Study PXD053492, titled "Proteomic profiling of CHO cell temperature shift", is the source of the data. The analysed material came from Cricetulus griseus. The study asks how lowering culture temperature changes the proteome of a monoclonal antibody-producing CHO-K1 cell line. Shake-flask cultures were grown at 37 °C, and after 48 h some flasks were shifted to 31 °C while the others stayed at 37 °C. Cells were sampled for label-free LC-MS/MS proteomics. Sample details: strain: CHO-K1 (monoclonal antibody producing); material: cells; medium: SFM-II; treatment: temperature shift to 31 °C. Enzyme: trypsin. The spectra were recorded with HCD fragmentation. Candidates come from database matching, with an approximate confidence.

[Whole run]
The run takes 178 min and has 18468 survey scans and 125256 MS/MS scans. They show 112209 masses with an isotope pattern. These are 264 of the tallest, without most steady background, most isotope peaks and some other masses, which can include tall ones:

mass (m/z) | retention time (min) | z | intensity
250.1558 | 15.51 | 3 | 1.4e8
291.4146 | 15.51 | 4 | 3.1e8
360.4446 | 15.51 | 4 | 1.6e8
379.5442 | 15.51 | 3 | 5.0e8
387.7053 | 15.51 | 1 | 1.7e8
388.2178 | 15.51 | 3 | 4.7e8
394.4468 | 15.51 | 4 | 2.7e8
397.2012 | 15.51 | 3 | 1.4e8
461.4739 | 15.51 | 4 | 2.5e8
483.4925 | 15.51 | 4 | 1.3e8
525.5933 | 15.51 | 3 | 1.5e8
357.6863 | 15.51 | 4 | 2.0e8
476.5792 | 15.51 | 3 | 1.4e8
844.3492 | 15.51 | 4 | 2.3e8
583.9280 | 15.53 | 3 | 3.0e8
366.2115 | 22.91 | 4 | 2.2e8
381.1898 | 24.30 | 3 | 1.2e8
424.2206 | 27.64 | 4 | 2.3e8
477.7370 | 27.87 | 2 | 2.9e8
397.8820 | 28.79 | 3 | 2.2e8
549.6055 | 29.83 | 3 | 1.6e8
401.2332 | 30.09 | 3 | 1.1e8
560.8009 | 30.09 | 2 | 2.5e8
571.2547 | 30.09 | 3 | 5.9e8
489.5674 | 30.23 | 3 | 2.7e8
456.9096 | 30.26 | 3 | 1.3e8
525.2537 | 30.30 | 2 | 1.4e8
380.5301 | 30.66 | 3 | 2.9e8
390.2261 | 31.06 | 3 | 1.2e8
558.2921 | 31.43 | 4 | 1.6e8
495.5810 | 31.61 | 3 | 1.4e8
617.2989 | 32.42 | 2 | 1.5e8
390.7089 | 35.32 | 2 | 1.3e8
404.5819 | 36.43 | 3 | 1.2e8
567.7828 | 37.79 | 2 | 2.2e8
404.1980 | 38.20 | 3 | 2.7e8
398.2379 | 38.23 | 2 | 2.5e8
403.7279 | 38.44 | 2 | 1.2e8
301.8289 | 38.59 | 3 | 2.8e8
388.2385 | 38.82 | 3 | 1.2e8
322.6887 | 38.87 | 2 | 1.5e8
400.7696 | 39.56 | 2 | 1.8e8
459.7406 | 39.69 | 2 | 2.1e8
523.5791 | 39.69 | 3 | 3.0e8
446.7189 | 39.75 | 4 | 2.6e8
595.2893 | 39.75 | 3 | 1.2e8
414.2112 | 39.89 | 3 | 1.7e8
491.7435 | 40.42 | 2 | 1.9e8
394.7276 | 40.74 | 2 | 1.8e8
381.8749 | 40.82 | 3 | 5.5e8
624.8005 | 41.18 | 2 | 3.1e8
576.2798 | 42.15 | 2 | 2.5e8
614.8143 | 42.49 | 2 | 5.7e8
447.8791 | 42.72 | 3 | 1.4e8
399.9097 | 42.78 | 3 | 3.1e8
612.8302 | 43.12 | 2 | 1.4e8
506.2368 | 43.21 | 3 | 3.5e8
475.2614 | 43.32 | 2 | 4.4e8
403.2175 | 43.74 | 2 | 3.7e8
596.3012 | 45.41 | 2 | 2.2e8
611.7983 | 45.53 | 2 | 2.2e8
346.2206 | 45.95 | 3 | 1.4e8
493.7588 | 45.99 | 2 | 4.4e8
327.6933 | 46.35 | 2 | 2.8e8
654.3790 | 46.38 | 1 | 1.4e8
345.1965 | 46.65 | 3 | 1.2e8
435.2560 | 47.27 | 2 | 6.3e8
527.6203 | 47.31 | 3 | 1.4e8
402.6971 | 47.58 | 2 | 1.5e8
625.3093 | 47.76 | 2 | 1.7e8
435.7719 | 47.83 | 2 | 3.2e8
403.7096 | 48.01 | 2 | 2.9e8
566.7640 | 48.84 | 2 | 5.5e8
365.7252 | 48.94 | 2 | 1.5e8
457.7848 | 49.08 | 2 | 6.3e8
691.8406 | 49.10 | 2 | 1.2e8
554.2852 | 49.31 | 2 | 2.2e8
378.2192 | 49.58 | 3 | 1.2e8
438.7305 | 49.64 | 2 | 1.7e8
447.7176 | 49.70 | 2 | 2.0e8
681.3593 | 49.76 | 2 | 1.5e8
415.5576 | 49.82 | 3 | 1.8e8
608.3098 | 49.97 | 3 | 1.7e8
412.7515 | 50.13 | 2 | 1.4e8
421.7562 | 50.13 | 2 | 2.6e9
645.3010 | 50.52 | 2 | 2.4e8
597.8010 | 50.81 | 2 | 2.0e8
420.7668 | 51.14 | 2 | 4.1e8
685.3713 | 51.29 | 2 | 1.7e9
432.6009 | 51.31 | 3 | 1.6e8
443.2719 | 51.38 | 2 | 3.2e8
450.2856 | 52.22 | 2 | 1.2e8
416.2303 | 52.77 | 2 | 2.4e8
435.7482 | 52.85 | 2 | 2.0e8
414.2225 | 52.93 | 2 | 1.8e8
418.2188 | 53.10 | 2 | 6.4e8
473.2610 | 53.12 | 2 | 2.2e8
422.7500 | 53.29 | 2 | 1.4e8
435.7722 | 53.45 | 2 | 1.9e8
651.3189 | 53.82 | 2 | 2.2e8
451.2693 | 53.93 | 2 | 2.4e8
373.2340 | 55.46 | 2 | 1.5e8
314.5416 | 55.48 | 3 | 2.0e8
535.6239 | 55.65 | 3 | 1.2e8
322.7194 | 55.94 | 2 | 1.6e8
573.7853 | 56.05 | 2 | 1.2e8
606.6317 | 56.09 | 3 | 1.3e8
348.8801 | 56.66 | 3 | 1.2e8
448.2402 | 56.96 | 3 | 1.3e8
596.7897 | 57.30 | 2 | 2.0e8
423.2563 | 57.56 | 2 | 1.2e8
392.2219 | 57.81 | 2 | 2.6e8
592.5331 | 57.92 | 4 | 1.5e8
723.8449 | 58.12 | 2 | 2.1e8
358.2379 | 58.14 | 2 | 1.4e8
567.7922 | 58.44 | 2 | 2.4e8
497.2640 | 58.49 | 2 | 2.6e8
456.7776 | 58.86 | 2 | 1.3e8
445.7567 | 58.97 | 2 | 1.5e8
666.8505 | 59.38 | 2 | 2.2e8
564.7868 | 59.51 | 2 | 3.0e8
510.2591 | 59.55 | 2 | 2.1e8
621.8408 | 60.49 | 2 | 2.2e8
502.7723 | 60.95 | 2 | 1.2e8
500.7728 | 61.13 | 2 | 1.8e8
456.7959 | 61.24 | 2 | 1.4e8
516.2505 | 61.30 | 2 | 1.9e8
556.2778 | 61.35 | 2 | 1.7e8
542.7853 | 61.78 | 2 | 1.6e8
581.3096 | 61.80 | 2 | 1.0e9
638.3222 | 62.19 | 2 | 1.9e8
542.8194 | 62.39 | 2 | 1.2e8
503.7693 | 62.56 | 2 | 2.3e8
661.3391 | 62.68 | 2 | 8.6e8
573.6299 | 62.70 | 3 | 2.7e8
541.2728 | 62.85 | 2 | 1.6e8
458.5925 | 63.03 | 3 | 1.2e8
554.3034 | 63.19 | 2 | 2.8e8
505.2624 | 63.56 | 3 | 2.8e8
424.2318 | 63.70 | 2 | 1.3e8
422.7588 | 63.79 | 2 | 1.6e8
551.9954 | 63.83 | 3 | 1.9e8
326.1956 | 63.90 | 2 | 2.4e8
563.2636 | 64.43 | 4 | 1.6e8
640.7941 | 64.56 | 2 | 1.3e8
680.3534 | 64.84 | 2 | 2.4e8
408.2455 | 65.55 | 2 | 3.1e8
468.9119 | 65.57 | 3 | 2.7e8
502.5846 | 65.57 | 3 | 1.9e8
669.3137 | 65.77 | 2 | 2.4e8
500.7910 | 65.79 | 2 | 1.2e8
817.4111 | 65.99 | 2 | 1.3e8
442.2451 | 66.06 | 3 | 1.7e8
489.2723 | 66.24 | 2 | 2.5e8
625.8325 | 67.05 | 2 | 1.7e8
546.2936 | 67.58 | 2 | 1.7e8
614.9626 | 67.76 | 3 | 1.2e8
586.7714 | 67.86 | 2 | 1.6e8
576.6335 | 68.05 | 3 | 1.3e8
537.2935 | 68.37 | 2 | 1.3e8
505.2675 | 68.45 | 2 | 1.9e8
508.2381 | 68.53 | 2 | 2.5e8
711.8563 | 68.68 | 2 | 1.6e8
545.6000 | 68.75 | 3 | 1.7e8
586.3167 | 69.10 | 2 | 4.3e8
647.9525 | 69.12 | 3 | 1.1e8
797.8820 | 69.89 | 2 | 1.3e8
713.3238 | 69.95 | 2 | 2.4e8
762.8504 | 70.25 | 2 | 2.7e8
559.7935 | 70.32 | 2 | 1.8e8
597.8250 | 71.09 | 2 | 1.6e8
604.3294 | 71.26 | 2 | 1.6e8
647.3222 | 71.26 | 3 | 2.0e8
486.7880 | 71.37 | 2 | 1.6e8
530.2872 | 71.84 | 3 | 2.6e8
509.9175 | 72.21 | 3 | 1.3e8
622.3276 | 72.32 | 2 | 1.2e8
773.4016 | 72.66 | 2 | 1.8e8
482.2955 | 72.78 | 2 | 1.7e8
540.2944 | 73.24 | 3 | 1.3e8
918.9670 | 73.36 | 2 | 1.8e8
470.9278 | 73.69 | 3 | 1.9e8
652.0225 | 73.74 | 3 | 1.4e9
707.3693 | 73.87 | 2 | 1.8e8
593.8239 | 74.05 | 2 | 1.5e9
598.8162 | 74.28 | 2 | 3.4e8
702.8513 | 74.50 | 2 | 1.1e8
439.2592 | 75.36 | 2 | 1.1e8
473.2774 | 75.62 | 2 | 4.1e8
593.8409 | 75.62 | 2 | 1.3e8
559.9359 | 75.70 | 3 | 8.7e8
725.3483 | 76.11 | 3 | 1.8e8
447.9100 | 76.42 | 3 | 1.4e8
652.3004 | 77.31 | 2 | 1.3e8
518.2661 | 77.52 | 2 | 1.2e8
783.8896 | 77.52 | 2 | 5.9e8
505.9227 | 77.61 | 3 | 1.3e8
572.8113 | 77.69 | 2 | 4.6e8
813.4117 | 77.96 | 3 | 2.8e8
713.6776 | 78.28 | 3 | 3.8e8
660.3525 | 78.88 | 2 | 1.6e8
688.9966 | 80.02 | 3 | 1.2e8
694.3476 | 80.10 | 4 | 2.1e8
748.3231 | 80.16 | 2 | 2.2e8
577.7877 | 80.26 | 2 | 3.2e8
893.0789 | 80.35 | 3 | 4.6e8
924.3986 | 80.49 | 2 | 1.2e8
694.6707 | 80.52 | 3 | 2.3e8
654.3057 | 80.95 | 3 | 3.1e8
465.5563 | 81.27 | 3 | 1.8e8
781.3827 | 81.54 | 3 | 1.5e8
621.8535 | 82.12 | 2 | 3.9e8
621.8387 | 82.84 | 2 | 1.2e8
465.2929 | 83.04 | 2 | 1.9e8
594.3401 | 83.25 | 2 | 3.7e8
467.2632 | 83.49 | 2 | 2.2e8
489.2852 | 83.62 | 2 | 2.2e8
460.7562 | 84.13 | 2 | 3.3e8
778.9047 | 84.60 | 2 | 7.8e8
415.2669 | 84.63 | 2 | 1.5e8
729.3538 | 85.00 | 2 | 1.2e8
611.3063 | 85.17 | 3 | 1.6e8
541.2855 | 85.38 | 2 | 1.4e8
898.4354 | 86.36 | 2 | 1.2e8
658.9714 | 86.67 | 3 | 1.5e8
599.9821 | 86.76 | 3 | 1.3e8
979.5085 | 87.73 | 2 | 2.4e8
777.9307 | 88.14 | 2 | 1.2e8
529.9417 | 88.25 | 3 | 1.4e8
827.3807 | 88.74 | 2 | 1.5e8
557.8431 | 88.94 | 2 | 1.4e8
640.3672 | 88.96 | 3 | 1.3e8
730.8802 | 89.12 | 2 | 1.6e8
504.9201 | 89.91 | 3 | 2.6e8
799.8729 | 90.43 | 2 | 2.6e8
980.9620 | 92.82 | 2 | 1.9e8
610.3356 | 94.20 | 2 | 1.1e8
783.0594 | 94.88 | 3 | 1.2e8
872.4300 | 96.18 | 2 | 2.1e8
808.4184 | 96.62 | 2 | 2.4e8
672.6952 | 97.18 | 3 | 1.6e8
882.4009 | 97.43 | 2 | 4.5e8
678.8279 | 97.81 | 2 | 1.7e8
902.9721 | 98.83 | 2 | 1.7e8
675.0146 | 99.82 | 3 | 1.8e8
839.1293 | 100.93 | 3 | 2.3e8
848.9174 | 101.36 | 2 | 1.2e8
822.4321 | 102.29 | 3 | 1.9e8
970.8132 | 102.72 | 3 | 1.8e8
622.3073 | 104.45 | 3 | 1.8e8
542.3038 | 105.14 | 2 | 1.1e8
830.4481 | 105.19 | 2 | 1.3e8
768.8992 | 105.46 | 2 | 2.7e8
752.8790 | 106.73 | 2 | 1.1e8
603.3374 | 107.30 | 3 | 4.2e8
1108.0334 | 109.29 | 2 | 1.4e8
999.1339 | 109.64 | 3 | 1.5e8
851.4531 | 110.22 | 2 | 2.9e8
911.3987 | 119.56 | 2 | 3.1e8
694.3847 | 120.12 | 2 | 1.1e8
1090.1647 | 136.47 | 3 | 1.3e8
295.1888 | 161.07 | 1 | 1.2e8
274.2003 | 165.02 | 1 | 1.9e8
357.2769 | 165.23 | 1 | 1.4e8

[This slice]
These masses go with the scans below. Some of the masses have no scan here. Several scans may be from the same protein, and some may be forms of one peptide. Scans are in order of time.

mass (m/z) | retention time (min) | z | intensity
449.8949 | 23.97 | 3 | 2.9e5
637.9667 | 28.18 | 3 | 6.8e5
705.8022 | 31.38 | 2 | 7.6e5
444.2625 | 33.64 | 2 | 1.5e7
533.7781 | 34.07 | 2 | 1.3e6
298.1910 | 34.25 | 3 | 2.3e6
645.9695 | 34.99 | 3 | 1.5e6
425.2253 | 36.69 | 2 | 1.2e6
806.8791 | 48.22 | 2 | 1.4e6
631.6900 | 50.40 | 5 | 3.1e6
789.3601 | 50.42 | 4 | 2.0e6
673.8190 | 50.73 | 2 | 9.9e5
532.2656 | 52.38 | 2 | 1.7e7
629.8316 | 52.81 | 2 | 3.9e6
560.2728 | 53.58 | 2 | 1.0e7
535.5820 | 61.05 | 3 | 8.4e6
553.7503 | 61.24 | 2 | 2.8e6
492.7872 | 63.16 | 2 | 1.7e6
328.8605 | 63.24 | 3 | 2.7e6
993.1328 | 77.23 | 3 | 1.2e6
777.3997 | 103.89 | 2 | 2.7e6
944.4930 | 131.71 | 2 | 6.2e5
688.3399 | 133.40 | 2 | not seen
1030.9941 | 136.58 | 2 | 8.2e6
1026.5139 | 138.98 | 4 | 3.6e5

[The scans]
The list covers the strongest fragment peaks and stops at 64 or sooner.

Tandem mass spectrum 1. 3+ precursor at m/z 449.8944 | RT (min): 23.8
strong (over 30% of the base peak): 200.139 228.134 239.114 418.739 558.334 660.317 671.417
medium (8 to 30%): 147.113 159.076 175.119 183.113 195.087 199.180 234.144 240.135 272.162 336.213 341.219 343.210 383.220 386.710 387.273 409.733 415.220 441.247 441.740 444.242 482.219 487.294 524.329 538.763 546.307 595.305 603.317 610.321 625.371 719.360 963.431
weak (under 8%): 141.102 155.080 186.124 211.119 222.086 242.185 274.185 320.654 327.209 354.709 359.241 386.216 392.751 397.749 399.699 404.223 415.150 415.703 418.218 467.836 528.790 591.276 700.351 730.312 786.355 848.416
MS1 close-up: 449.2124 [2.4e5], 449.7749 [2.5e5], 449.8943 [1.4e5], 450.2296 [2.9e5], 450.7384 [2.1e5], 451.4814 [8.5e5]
Ion assignments:
147.113 → y1 +K
234.144 → y2 +S
591.276 → y5 +NQD
719.360 → y6 +K
848.416 → y7 +E
963.431 → y8 +D
482.219 → y8^2
538.763 → y9^2 +I
595.305 → y10^2 +L
159.076 → b2 +SA
272.162 → b3 +L
415.703 → y7-H2O^2
Peptide candidates:
- SALIDEKNQDSK (0.99)

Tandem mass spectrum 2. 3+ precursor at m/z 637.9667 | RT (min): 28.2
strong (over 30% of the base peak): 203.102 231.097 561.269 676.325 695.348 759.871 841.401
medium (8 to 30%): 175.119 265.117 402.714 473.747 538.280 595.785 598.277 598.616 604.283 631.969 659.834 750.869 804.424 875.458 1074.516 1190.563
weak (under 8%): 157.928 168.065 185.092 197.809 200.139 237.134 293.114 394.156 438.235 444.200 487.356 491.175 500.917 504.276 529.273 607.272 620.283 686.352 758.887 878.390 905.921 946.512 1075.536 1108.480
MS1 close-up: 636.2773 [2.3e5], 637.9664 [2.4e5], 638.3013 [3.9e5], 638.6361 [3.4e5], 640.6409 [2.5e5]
Ion assignments:
175.119 → y1 +R
504.276 → y4 +EVT
676.325 → y6 +GD
804.424 → y7 +K
402.714 → y7^2
875.458 → y8 +A
438.235 → y8^2
473.747 → y9^2 +A
1075.536 → y10 +E
538.280 → y10^2
1190.563 → y11 +D
595.785 → y11^2
659.834 → y12^2 +K
695.348 → y13^2 +A
759.871 → y14^2 +E
841.401 → y15^2 +Y
561.269 → y15^3
905.921 → y16^2 +E
604.283 → y16^3
231.097 → b2 +TE
394.156 → b3 +Y
1108.480 → b10
529.273 → y10-H2O^2
686.352 → y13-H2O^2
750.869 → y14-H2O^2
203.102 → a2
631.969 → prec-H2O^3
200.139 → int. AK
265.117 → int. EY-CO
293.114 → int. EY
Peptide candidates:
- TEYEAKDEAAKGDEVTR (0.99)

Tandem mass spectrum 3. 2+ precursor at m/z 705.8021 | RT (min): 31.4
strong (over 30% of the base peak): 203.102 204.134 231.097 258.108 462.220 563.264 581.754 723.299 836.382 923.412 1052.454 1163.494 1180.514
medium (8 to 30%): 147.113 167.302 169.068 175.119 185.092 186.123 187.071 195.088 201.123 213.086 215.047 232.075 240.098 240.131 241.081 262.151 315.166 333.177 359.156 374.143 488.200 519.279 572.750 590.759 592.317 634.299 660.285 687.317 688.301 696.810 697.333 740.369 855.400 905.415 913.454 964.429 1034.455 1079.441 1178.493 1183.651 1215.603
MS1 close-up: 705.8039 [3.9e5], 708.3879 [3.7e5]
Ion assignments:
147.113 → y1 +K
204.134 → y2 +G
333.177 → y3 +E
462.220 → y4 +E
563.264 → y5 +T
723.299 → y6 +C[Carbamidomethyl]
836.382 → y7 +L
923.412 → y8 +S
1052.454 → y9 +E
1180.514 → y10 +Q
590.759 → y10^2
231.097 → b2 +TE
359.156 → b3 +Q
488.200 → b4 +E
186.123 → y2-H2O
315.166 → y3-H2O
1034.455 → y9-H2O
1163.494 → y10-NH3
581.754 → y10-H2O^2
213.086 → b2-H2O
203.102 → a2
187.071 → int. EG
201.123 → int. SL
240.098 → int. EQ-H2O
258.108 → int. EQ
Peptide candidates:
- TEQESLC[Carbamidomethyl]TEEGK (0.99)

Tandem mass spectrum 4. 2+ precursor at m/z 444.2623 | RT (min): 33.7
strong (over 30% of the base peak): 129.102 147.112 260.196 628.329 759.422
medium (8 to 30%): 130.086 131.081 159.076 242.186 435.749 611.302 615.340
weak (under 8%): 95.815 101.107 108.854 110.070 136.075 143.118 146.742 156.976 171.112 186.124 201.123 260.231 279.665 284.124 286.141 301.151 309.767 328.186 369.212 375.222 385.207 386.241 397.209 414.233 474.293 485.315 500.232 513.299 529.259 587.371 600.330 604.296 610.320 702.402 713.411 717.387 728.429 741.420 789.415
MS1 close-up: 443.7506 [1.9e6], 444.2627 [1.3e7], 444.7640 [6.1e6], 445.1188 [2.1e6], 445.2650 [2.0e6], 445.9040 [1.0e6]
Ion assignments:
147.112 → y1 +K
260.196 → y2 +I
375.222 → y3 +D
474.293 → y4 +V
587.371 → y5 +I
702.402 → y6 +D
759.422 → y7 +G
186.124 → b2 +KG
301.151 → b3 +D
414.233 → b4 +I
513.299 → b5 +V
628.329 → b6 +D
741.420 → b7 +I
129.102 → y1-H2O
130.086 → y1-NH3
242.186 → y2-H2O
284.124 → b3-NH3
397.209 → b4-NH3
610.320 → b6-H2O
611.302 → b6-NH3
101.107 → a1
386.241 → a4
600.330 → a6
435.749 → prec-NH3^2
286.141 → int. GDI
328.186 → int. DIV
385.207 → int. GDIV
Peptide candidates:
- KGDIVDIK (0.99)

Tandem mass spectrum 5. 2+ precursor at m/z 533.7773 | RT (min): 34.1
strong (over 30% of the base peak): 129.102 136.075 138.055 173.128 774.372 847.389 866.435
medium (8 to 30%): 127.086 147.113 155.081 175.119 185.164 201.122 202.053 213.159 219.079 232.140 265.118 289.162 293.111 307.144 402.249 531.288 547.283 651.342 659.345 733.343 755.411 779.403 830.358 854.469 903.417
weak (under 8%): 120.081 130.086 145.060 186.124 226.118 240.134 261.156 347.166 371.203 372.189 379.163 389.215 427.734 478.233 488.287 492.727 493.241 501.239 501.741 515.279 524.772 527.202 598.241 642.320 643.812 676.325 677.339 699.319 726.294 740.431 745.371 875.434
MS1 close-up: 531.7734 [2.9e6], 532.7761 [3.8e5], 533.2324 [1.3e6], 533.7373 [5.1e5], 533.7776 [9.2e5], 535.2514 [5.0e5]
Ion assignments:
147.113 → y1 +K
261.156 → y2 +N
389.215 → y3 +Q
488.287 → y4 +V
651.342 → y5 +Y
779.403 → y7 +GA
866.435 → y8 +S
201.122 → b2 +SI
129.102 → y1-H2O
130.086 → y1-NH3
371.203 → y3-H2O
372.189 → y3-NH3
903.417 → b9-NH3
173.128 → a2
524.772 → prec-H2O^2
379.163 → int. SGAY
136.075 → Imm-Y
Peptide candidates:
- SISGAYVQNK (0.99)
Probable co-eluting peptide: AM[Oxidation]NGESLDGR (2+, m/z 533.23): y1 175.119, b2 219.079, y2 232.140, y3 347.166, y5 547.283, y6 676.325, y7 733.343, y8 847.389

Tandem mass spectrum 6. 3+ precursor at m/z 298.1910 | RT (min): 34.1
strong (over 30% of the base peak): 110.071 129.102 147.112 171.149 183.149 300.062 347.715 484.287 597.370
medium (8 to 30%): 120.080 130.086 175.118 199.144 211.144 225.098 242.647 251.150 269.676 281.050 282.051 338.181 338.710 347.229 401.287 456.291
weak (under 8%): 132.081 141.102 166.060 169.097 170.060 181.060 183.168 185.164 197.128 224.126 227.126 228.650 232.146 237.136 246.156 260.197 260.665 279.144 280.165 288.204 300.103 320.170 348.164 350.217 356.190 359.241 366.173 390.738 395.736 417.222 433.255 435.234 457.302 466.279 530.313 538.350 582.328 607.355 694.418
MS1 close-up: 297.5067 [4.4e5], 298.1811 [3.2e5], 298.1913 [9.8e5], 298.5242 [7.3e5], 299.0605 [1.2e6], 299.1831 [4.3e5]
Ion assignments:
147.112 → y1 +K
260.197 → y2 +L
347.229 → y3 +S
484.287 → y4 +H
242.647 → y4^2
597.370 → y5 +L
694.418 → y6 +P
347.715 → y6^2
232.146 → y6^3
199.144 → b2 +VV
129.102 → y1-H2O
130.086 → y1-NH3
466.279 → y4-H2O
338.710 → y6-H2O^2
171.149 → a2
183.149 → int. PL-CO
197.128 → int. VP
211.144 → int. PL
225.098 → int. HS
251.150 → int. LH
320.170 → int. LHS-H2O
338.181 → int. LHS
435.234 → int. PLHS
110.071 → Imm-H
Peptide candidates:
- VVPLHSLK (0.99)

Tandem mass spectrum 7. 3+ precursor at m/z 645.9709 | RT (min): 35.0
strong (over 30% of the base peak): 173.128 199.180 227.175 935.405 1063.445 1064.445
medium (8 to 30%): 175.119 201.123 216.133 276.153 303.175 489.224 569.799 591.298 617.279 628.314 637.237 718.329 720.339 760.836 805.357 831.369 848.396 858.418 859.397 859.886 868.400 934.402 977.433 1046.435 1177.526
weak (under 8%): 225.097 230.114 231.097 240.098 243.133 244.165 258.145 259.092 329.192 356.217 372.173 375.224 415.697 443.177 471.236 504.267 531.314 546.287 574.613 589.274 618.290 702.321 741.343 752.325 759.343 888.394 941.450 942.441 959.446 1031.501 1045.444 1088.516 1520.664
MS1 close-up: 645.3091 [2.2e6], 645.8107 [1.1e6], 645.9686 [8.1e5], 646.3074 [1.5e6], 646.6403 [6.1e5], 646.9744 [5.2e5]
Ion assignments:
276.153 → y2 +EK
375.224 → y3 +V
504.267 → y4 +E
591.298 → y5 +S
720.339 → y6 +E
848.396 → y7 +Q
977.433 → y8 +E
489.224 → y8^2
1520.664 → y13
760.836 → y13^2
868.400 → y15^2 +SK
201.123 → b2 +SL
858.418 → b8
1088.516 → b10 +TE
258.145 → y2-H2O
702.321 → y6-H2O
831.369 → y7-NH3
415.697 → y7-H2O^2
959.446 → y8-H2O
752.325 → y13-NH3^2
859.397 → y15-H2O^2
859.886 → y15-NH3^2
941.450 → b9-H2O
942.441 → b9-NH3
471.236 → b9-H2O^2
173.128 → a2
443.177 → int. PETD
Peptide candidates:
- SLSKPETDTEQESEVEK (0.99)
Probable co-eluting peptide: IIEESTQC[Carbamidomethyl]GPR (2+, m/z 645.31): y1 175.119, b2 227.175, y3 329.192, b3 356.217, y5 617.279, y6 718.329, y7 805.357, y8 934.402, y9 1063.445

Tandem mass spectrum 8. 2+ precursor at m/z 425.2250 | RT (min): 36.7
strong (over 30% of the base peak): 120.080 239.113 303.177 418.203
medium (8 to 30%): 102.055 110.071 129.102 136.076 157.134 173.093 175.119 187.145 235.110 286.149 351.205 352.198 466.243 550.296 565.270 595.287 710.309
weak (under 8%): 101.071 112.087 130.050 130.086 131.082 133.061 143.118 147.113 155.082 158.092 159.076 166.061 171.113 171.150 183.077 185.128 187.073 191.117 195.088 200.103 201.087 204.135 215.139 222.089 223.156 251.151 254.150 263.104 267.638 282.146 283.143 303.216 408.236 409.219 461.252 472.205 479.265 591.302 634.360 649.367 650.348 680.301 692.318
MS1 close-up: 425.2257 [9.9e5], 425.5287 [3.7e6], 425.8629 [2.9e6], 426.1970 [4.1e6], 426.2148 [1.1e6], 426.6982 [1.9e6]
Ion assignments:
147.113 → y1 +K
204.135 → y2 +G
351.205 → y3 +F
479.265 → y4 +Q
550.296 → y5 +A
649.367 → y6 +V
201.087 → b2 +EA
129.102 → y1-H2O
130.086 → y1-NH3
461.252 → y4-H2O
183.077 → b2-H2O
282.146 → b3-H2O
102.055 → a1
173.093 → a2
101.071 → Imm-Q
120.080 → Imm-F
Peptide candidates:
- EAVAQFGK (0.95)

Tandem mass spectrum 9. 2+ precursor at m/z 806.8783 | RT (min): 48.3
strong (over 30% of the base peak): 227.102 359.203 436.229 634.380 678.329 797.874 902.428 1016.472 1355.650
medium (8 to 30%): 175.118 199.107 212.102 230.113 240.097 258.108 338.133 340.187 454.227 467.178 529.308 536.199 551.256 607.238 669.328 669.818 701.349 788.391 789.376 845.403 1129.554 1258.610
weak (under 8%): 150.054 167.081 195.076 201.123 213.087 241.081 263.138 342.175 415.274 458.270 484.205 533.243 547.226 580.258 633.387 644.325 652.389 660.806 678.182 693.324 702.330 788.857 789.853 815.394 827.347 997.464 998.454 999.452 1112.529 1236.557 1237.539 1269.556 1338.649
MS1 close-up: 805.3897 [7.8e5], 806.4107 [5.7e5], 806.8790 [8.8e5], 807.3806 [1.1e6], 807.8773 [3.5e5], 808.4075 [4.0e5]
Ion assignments:
175.118 → y1 +R
359.203 → y3 +PS
458.270 → y4 +V
529.308 → y5 +A
644.325 → y6 +D
701.349 → y7 +G
788.391 → y8 +S
845.403 → y9 +G
902.428 → y10 +G
1016.472 → y11 +N
1129.554 → y12 +L
1258.610 → y13 +E
1355.650 → y14 +P
678.329 → y14^2
258.108 → b2 +QE
484.205 → b4 +PE
342.175 → y3-NH3
998.454 → y11-H2O
999.452 → y11-NH3
1112.529 → y12-NH3
669.328 → y14-H2O^2
669.818 → y14-NH3^2
240.097 → b2-H2O
241.081 → b2-NH3
338.133 → b3-NH3
467.178 → b4-NH3
580.258 → b5-NH3
693.324 → b6-H2O
1236.557 → b13-H2O
1237.539 → b13-NH3
230.113 → a2
797.874 → prec-H2O^2
199.107 → int. EP-CO
227.102 → int. EP
340.187 → int. PEL
454.227 → int. PELN
Peptide candidates:
- QEPELNGGSGDAVPSR (0.99)

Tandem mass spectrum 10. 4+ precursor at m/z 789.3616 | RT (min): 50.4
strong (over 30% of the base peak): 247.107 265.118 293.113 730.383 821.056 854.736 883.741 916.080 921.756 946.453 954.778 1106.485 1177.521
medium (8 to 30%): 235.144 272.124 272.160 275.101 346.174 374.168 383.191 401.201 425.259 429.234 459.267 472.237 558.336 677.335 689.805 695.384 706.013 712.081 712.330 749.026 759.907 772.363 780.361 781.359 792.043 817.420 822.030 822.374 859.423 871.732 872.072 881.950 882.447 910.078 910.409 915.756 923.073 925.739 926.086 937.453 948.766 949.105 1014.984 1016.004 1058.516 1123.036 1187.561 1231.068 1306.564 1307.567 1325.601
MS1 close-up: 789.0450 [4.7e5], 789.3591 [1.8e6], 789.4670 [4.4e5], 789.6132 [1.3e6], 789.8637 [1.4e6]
Ion assignments:
425.259 → y3 +LHR
695.384 → y11^2
759.907 → y12^2 +E
817.420 → y13^2 +D
881.950 → y14^2 +E
946.453 → y15^2 +E
1014.984 → y16^2 +H
1058.516 → y17^2 +S
706.013 → y17^3
1123.036 → y18^2 +E
749.026 → y18^3
1187.561 → y19^2 +E
792.043 → y19^3
1231.068 → y20^2 +S
821.056 → y20^3
854.736 → y21^3 +T
883.741 → y22^3 +S
921.756 → y23^3 +N
954.778 → y24^3 +V
293.113 → b2 +EY
937.453 → y15-H2O^2
275.101 → b2-H2O
374.168 → b3-H2O
265.118 → a2
882.447 → y14^2 iso1
Peptide candidates:
- EYVNSTSEESHEEDEIRPVQQQDLHR (0.99)

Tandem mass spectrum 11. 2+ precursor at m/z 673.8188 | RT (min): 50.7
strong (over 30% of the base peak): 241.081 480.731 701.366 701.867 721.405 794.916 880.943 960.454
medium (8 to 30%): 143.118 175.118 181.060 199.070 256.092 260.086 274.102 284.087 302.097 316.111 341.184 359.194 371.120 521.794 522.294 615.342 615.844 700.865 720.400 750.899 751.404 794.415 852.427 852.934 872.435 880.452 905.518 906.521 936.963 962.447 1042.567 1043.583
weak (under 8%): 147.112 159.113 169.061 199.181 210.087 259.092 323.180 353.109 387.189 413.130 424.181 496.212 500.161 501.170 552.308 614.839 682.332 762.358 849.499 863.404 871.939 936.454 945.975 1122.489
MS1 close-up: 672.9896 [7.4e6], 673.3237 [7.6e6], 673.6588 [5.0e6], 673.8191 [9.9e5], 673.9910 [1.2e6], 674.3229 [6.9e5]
Ion assignments:
175.118 → y1 +R
762.358 → y6
863.404 → y7 +T
960.454 → y8 +P
480.731 → y8^2
274.102 → b3 +ESG
387.189 → b4 +I
199.070 → b2-H2O
256.092 → b3-H2O
359.194 → a4
Peptide candidates:
- ESGIPTC[Carbamidomethyl]QGELR (0.90)

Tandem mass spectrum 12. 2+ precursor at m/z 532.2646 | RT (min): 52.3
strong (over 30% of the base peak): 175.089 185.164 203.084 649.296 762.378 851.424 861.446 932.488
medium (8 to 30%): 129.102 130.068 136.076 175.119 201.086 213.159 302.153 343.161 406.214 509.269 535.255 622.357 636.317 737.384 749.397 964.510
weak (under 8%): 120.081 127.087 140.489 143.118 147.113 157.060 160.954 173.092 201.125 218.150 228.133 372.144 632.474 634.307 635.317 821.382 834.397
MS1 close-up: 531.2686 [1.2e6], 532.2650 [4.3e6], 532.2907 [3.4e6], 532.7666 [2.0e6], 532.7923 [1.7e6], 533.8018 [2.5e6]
Ion assignments:
147.113 → y1 +K
406.214 → y3 +QM
535.255 → y4 +E
649.296 → y5 +N
762.378 → y6 +L
861.446 → y7 +V
932.488 → y8 +A
203.084 → b2 +MA
302.153 → b3 +V
129.102 → y1-H2O
175.089 → a2
185.164 → int. VL-CO
213.159 → int. VL
228.133 → int. LN
Peptide candidates:
- MAVLNEQMK (0.99)

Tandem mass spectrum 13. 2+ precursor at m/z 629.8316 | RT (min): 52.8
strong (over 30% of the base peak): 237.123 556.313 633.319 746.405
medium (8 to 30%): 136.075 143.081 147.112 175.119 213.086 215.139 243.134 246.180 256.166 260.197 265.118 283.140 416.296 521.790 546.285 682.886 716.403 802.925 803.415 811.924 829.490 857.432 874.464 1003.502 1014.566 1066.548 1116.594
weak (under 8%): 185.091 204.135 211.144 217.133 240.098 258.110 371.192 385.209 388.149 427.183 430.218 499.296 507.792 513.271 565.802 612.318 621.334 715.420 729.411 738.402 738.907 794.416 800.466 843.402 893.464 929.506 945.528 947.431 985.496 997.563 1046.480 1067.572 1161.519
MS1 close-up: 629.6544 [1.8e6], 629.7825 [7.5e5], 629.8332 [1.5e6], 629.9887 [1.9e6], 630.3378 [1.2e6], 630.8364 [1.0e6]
Ion assignments:
147.112 → y1 +K
246.180 → y2 +V
546.285 → y5 +GQD
633.319 → y6 +S
746.405 → y7 +L
874.464 → y8 +Q
1003.502 → y9 +E
1116.594 → y10 +L
143.081 → b2 +AA
256.166 → b3 +L
385.209 → b4 +E
513.271 → b5 +Q
857.432 → y8-NH3
985.496 → y9-H2O
371.192 → int. LEQ
388.149 → int. SGQD
Peptide candidates:
- AALEQLSGQDVK (0.99)

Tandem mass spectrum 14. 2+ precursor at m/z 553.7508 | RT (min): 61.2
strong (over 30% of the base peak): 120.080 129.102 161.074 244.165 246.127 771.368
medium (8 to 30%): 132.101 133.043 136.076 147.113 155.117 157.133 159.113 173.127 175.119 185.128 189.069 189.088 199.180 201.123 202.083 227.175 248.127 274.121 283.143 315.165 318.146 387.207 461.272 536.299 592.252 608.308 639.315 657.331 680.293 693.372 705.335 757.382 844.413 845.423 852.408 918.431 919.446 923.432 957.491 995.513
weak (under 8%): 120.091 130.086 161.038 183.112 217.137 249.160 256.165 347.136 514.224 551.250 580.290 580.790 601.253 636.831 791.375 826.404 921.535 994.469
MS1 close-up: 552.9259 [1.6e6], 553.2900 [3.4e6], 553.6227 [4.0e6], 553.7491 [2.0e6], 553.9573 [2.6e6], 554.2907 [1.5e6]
Ion assignments:
147.113 → y1 +K
244.165 → y2 +P
608.308 → y5 +NSY
771.368 → y6 +Y
918.431 → y7 +F
189.069 → b2 +GM
129.102 → y1-H2O
130.086 → y1-NH3
161.074 → a2
120.080 → Imm-F
136.076 → Imm-Y
Peptide candidates:
- GMFYNSYPK (0.99)
Probable co-eluting peptide: IAAFLQC[Carbamidomethyl]ER (2+, m/z 554.28): y1 175.119, b2 185.128, b3 256.165, y4 592.252, y5 705.335, y6 852.408

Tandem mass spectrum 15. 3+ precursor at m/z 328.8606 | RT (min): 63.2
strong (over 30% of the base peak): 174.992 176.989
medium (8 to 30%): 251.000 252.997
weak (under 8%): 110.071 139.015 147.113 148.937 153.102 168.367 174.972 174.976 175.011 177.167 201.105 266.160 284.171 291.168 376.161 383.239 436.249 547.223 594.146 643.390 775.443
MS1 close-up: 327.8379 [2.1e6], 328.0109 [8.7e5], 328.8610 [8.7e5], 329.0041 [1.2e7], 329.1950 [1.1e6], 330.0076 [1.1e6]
Ion assignments:
147.113 → y1 +K
284.171 → y2 +H
383.239 → y3 +V
643.390 → y5 +FI
436.249 → y7^2 +PM
291.168 → y7^3
266.160 → y2-H2O
110.071 → Imm-H
Peptide candidates:
- IPMFIVHK (0.90)

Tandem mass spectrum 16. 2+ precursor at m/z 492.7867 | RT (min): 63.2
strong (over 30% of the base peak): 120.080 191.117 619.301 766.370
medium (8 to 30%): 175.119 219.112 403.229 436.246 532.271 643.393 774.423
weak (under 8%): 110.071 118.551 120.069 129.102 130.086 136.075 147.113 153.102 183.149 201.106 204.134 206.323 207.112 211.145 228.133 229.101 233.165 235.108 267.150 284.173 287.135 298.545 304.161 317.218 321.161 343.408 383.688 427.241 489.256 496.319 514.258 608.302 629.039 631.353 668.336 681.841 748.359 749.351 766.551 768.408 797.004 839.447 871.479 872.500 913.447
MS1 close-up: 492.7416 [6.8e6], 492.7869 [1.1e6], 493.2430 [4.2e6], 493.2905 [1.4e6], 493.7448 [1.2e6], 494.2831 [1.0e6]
The same neutral mass as scan 15, in a different charge state and at about the same time. Recurring here: that scan's y1, y2, y5 and y7^2.
Ion assignments:
147.113 → y1 +K
284.173 → y2 +H
496.319 → y4 +IV
643.393 → y5 +F
774.423 → y6 +M
871.479 → y7 +P
436.246 → y7^2
211.145 → b2 +IP
489.256 → b4 +MF
129.102 → y1-H2O
130.086 → y1-NH3
267.150 → y2-NH3
183.149 → a2
110.071 → Imm-H
120.080 → Imm-F
Peptide candidates:
- IPMFIVHK (0.99)
Probable co-eluting peptide: AFFSEVER (2+, m/z 492.74): y1 175.119, b2 219.112, y2 304.161, y3 403.229, y4 532.271, y5 619.301, y6 766.370, y7 913.447

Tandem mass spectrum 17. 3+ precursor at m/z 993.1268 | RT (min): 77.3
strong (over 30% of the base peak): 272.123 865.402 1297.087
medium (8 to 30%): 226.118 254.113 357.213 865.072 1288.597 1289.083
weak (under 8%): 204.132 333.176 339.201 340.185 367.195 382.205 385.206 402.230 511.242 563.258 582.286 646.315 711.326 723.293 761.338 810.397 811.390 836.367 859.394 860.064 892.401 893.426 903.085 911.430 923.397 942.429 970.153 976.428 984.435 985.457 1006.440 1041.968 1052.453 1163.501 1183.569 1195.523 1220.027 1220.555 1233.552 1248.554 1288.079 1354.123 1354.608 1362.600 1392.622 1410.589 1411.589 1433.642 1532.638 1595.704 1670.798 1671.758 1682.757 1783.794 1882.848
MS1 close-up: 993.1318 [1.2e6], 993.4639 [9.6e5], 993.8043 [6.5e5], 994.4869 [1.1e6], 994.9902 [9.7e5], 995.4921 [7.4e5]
Relative to scan 3, this peptide measures about 1566.77 Da heavier. The peaks in common include scan 3's y2, y3, y5, y6, y7, y8 and y9.
Ion assignments:
204.132 → y2 +GK
333.176 → y3 +E
563.258 → y5 +TE
723.293 → y6 +C[Carbamidomethyl]
836.367 → y7 +L
923.397 → y8 +S
1052.453 → y9 +E
1410.589 → y12 +TEQ
1595.704 → y14 +GK
1682.757 → y15 +S
1783.794 → y16 +T
892.401 → y16^2
1882.848 → y17 +V
1006.440 → y18^2 +E
1041.968 → y19^2 +A
1163.501 → y21^2 +NE
1220.027 → y22^2 +L
1248.554 → y23^2 +G
1297.087 → y24^2 +P
272.123 → b3 +EAA
385.206 → b4 +I
1392.622 → y12-H2O
761.338 → y13-NH3^2
1288.079 → y24-H2O^2
1288.597 → y24-NH3^2
254.113 → b3-H2O
367.195 → b4-H2O
339.201 → int. AIPG
382.205 → int. PGLN
511.242 → int. PGLNE
582.286 → int. PGLNEA
1411.589 → y12 iso1
Peptide candidates:
- EAAIPGLNEAEVTSGKTEQESLC[Carbamidomethyl]TEEGK (0.90)

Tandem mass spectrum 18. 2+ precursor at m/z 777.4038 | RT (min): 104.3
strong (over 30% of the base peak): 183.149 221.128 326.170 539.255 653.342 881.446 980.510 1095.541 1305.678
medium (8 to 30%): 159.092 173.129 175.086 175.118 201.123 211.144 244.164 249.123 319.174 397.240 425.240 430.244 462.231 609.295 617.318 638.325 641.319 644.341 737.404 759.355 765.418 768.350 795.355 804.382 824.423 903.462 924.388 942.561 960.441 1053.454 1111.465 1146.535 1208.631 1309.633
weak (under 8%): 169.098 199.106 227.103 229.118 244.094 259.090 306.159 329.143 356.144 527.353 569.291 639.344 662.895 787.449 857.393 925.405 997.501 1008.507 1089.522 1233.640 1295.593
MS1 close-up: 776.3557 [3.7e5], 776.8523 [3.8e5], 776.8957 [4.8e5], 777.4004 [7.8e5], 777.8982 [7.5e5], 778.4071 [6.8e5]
Ion assignments:
175.118 → y1 +R
319.174 → y3 +SG
539.255 → y5 +GY
638.325 → y6 +V
737.404 → y7 +V
824.423 → y8 +S
881.446 → y9 +G
980.510 → y10 +V
1095.541 → y11 +D
1208.631 → y12 +L
1305.678 → y13 +P
653.342 → y13^2
249.123 → b2 +TF
644.341 → y13-H2O^2
221.128 → a2
183.149 → int. PL-CO
201.123 → int. LD-CO
211.144 → int. PL
229.118 → int. LD
326.170 → int. PLD
425.240 → int. PLDV
569.291 → int. PLDVGS
Peptide candidates:
- TFPLDVGSVVGYSGR (0.90)

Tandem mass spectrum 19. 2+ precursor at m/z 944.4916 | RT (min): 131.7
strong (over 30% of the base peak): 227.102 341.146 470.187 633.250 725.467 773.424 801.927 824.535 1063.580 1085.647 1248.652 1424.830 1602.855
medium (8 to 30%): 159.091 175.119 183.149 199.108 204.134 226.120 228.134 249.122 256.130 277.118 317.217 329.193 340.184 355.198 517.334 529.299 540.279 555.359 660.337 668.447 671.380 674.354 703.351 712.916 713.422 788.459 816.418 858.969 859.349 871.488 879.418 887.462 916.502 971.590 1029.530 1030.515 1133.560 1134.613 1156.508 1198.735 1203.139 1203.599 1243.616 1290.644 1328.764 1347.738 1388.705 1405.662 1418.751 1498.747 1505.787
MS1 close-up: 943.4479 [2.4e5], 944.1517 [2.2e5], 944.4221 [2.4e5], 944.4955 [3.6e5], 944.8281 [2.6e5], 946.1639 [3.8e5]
Ion assignments:
204.134 → y2 +GK
317.217 → y3 +L
517.334 → y5 +SL
788.459 → y8 +EAA
916.502 → y9 +Q
1063.580 → y10 +F
1134.613 → y11 +A
1248.652 → y12 +N
1347.738 → y13 +V
674.354 → y13^2
1418.751 → y14 +A
1505.787 → y15 +S
1602.855 → y16 +P
801.927 → y16^2
256.130 → int. PSA
355.198 → int. PSAV
540.279 → int. PSAVNA
Peptide candidates:
- GDIPSAVNAFQEAASLLGK (0.99)

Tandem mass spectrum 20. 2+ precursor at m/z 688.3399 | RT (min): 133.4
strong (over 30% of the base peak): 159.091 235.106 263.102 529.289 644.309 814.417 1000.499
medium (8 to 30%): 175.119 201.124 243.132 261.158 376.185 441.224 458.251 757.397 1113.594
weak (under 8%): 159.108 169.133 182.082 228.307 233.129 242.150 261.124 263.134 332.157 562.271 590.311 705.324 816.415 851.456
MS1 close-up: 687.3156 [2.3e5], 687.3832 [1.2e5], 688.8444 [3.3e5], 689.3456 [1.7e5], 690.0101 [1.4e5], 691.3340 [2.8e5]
Ion assignments:
175.119 → y1 +R
458.251 → y3 +PW
529.289 → y4 +A
644.309 → y5 +D
757.397 → y6 +L
814.417 → y7 +G
1000.499 → y8 +W
1113.594 → y9 +L
263.102 → b2 +DF
376.185 → b3 +L
562.271 → b4 +W
441.224 → y3-NH3
235.106 → a2
261.158 → int. FL
159.091 → Imm-W
Peptide candidates:
- DFLWGLDAPWR (0.99)

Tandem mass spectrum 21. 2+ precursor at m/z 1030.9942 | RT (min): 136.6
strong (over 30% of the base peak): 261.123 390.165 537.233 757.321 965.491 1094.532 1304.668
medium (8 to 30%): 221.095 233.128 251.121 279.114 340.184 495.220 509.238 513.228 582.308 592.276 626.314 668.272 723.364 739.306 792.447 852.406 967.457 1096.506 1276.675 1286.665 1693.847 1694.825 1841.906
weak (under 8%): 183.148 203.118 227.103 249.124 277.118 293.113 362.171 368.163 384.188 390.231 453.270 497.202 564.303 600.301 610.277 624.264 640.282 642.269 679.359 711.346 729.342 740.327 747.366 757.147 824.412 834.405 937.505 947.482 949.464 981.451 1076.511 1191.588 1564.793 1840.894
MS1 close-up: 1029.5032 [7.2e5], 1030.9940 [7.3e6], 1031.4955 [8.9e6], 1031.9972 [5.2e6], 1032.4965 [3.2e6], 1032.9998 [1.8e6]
Ion assignments:
221.095 → y2 +MA
368.163 → y3 +F
497.202 → y4 +E
757.321 → y6 +PY
967.457 → y8 +PI
1096.506 → y9 +E
384.188 → b4
513.228 → b5 +E
610.277 → b6 +P
852.406 → b8 +EL
965.491 → b9 +L
1094.532 → b10 +E
1191.588 → b11 +P
1304.668 → b12 +I
1564.793 → b14 +PY
1840.894 → b16 +EF
739.306 → y6-H2O
495.220 → b5-H2O
592.276 → b6-H2O
947.482 → b9-H2O
1286.665 → b12-H2O
824.412 → a8
1276.675 → a12
227.103 → int. EP
233.128 → int. PY-CO
249.124 → int. EF-CO
251.121 → int. FM-CO
261.123 → int. PY
277.118 → int. EF
279.114 → int. FM
293.113 → int. YE
340.184 → int. PEL
390.165 → int. PYE
453.270 → int. PELL
537.233 → int. PYEF
582.308 → int. PELLE
600.301 → int. PIPYE
668.272 → int. PYEFM
747.366 → int. PIPYEF
1841.906 → b16 iso1
Peptide candidates:
- TN[Ammonia-loss]GKEPELLEPIPYEFMA (0.70)

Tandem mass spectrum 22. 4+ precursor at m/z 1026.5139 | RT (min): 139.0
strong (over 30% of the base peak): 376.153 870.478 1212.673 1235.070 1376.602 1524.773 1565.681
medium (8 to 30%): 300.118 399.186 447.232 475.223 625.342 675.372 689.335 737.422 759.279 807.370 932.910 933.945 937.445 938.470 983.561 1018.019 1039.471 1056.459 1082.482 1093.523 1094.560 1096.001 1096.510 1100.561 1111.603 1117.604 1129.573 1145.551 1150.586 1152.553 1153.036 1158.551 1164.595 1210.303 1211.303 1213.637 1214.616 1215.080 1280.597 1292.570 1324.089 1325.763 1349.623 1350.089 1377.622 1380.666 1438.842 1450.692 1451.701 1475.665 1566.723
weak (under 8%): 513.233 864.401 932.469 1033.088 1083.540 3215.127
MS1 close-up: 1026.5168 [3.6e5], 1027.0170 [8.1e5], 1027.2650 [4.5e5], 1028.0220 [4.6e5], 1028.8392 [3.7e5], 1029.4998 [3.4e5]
Ion assignments:
447.232 → y3 +YHK
870.478 → y7
983.561 → y8 +I
1212.673 → y10 +TQ
1325.763 → y11 +L
1438.842 → y12 +L
1210.303 → y32^3
376.153 → b3 +DM[Oxidation]L
475.223 → b4 +V
1324.089 → b24-H2O^2
1380.666 → b25-H2O^2
300.118 → int. DPS
399.186 → int. PSDV
513.233 → int. PSDVN
Peptide candidates:
- DM[Oxidation]LVPTALWSGDHDWLADPSDVNILLTQIPNLVYHK (0.60)

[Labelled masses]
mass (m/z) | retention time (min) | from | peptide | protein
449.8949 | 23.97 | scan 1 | SALIDEKNQDSK | Glutaredoxin-related protein 5, mitochondrial (A0A8C2LCL4)
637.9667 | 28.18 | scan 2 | TEYEAKDEAAKGDEVTR | Paip1
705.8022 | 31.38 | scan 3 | TEQESLC[Carbamidomethyl]TEEGK | Nasp
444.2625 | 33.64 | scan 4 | KGDIVDIK | Rpl21
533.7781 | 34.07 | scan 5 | SISGAYVQNK | Nasp
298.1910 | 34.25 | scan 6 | VVPLHSLK | Prep
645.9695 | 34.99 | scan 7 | SLSKPETDTEQESEVEK | Nasp
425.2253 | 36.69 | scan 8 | EAVAQFGK | Nasp
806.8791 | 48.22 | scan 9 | QEPELNGGSGDAVPSR | Nasp
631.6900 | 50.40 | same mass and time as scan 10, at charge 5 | EYVNSTSEESHEEDEIRPVQQQDLHR | Atad1
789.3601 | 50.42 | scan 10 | EYVNSTSEESHEEDEIRPVQQQDLHR | Atad1
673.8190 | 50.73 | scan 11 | ESGIPTC[Carbamidomethyl]QGELR | Prolyl 3-hydroxylase OGFOD1 (A0A061IFR3)
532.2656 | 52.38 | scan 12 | MAVLNEQMK | Nasp
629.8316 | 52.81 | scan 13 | AALEQLSGQDVK | Nasp
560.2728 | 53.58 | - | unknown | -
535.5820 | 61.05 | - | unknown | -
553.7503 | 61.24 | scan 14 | GMFYNSYPK | Prep
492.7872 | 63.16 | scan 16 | IPMFIVHK | Prep
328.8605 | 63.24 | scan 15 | IPMFIVHK | Prep
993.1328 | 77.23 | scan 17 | EAAIPGLNEAEVTSGKTEQESLC[Carbamidomethyl]TEEGK | Nasp
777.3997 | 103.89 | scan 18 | TFPLDVGSVVGYSGR | Prep
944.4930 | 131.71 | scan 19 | GDIPSAVNAFQEAASLLGK | Nasp
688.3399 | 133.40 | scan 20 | DFLWGLDAPWR | Lipa
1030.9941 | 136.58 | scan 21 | TN[Ammonia-loss]GKEPELLEPIPYEFMA (uncertain) | Rpl21, if the peptide is right
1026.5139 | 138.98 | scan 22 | DM[Oxidation]LVPTALWSGDHDWLADPSDVNILLTQIPNLVYHK (uncertain) | Lipa, if the peptide is right

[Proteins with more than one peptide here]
- Scans 3, 5, 7, 8, 9, 12, 13, 17 and 19: 9 peptides of Nuclear autoantigenic sperm protein (Nasp, A0A8C2QDE0). These scans cover residues 57-75, 162-178, 213-250, 326-337, 584-591, 600-608 and 719-734 of its 777 residues.
- Scans 6, 14, 15, 16 and 18: 4 peptides of Prolyl endopeptidase (Prep, A0A9J7FDP9). These scans cover residues 184-192, 374-388, 479-486 and 673-680 of its 739 residues.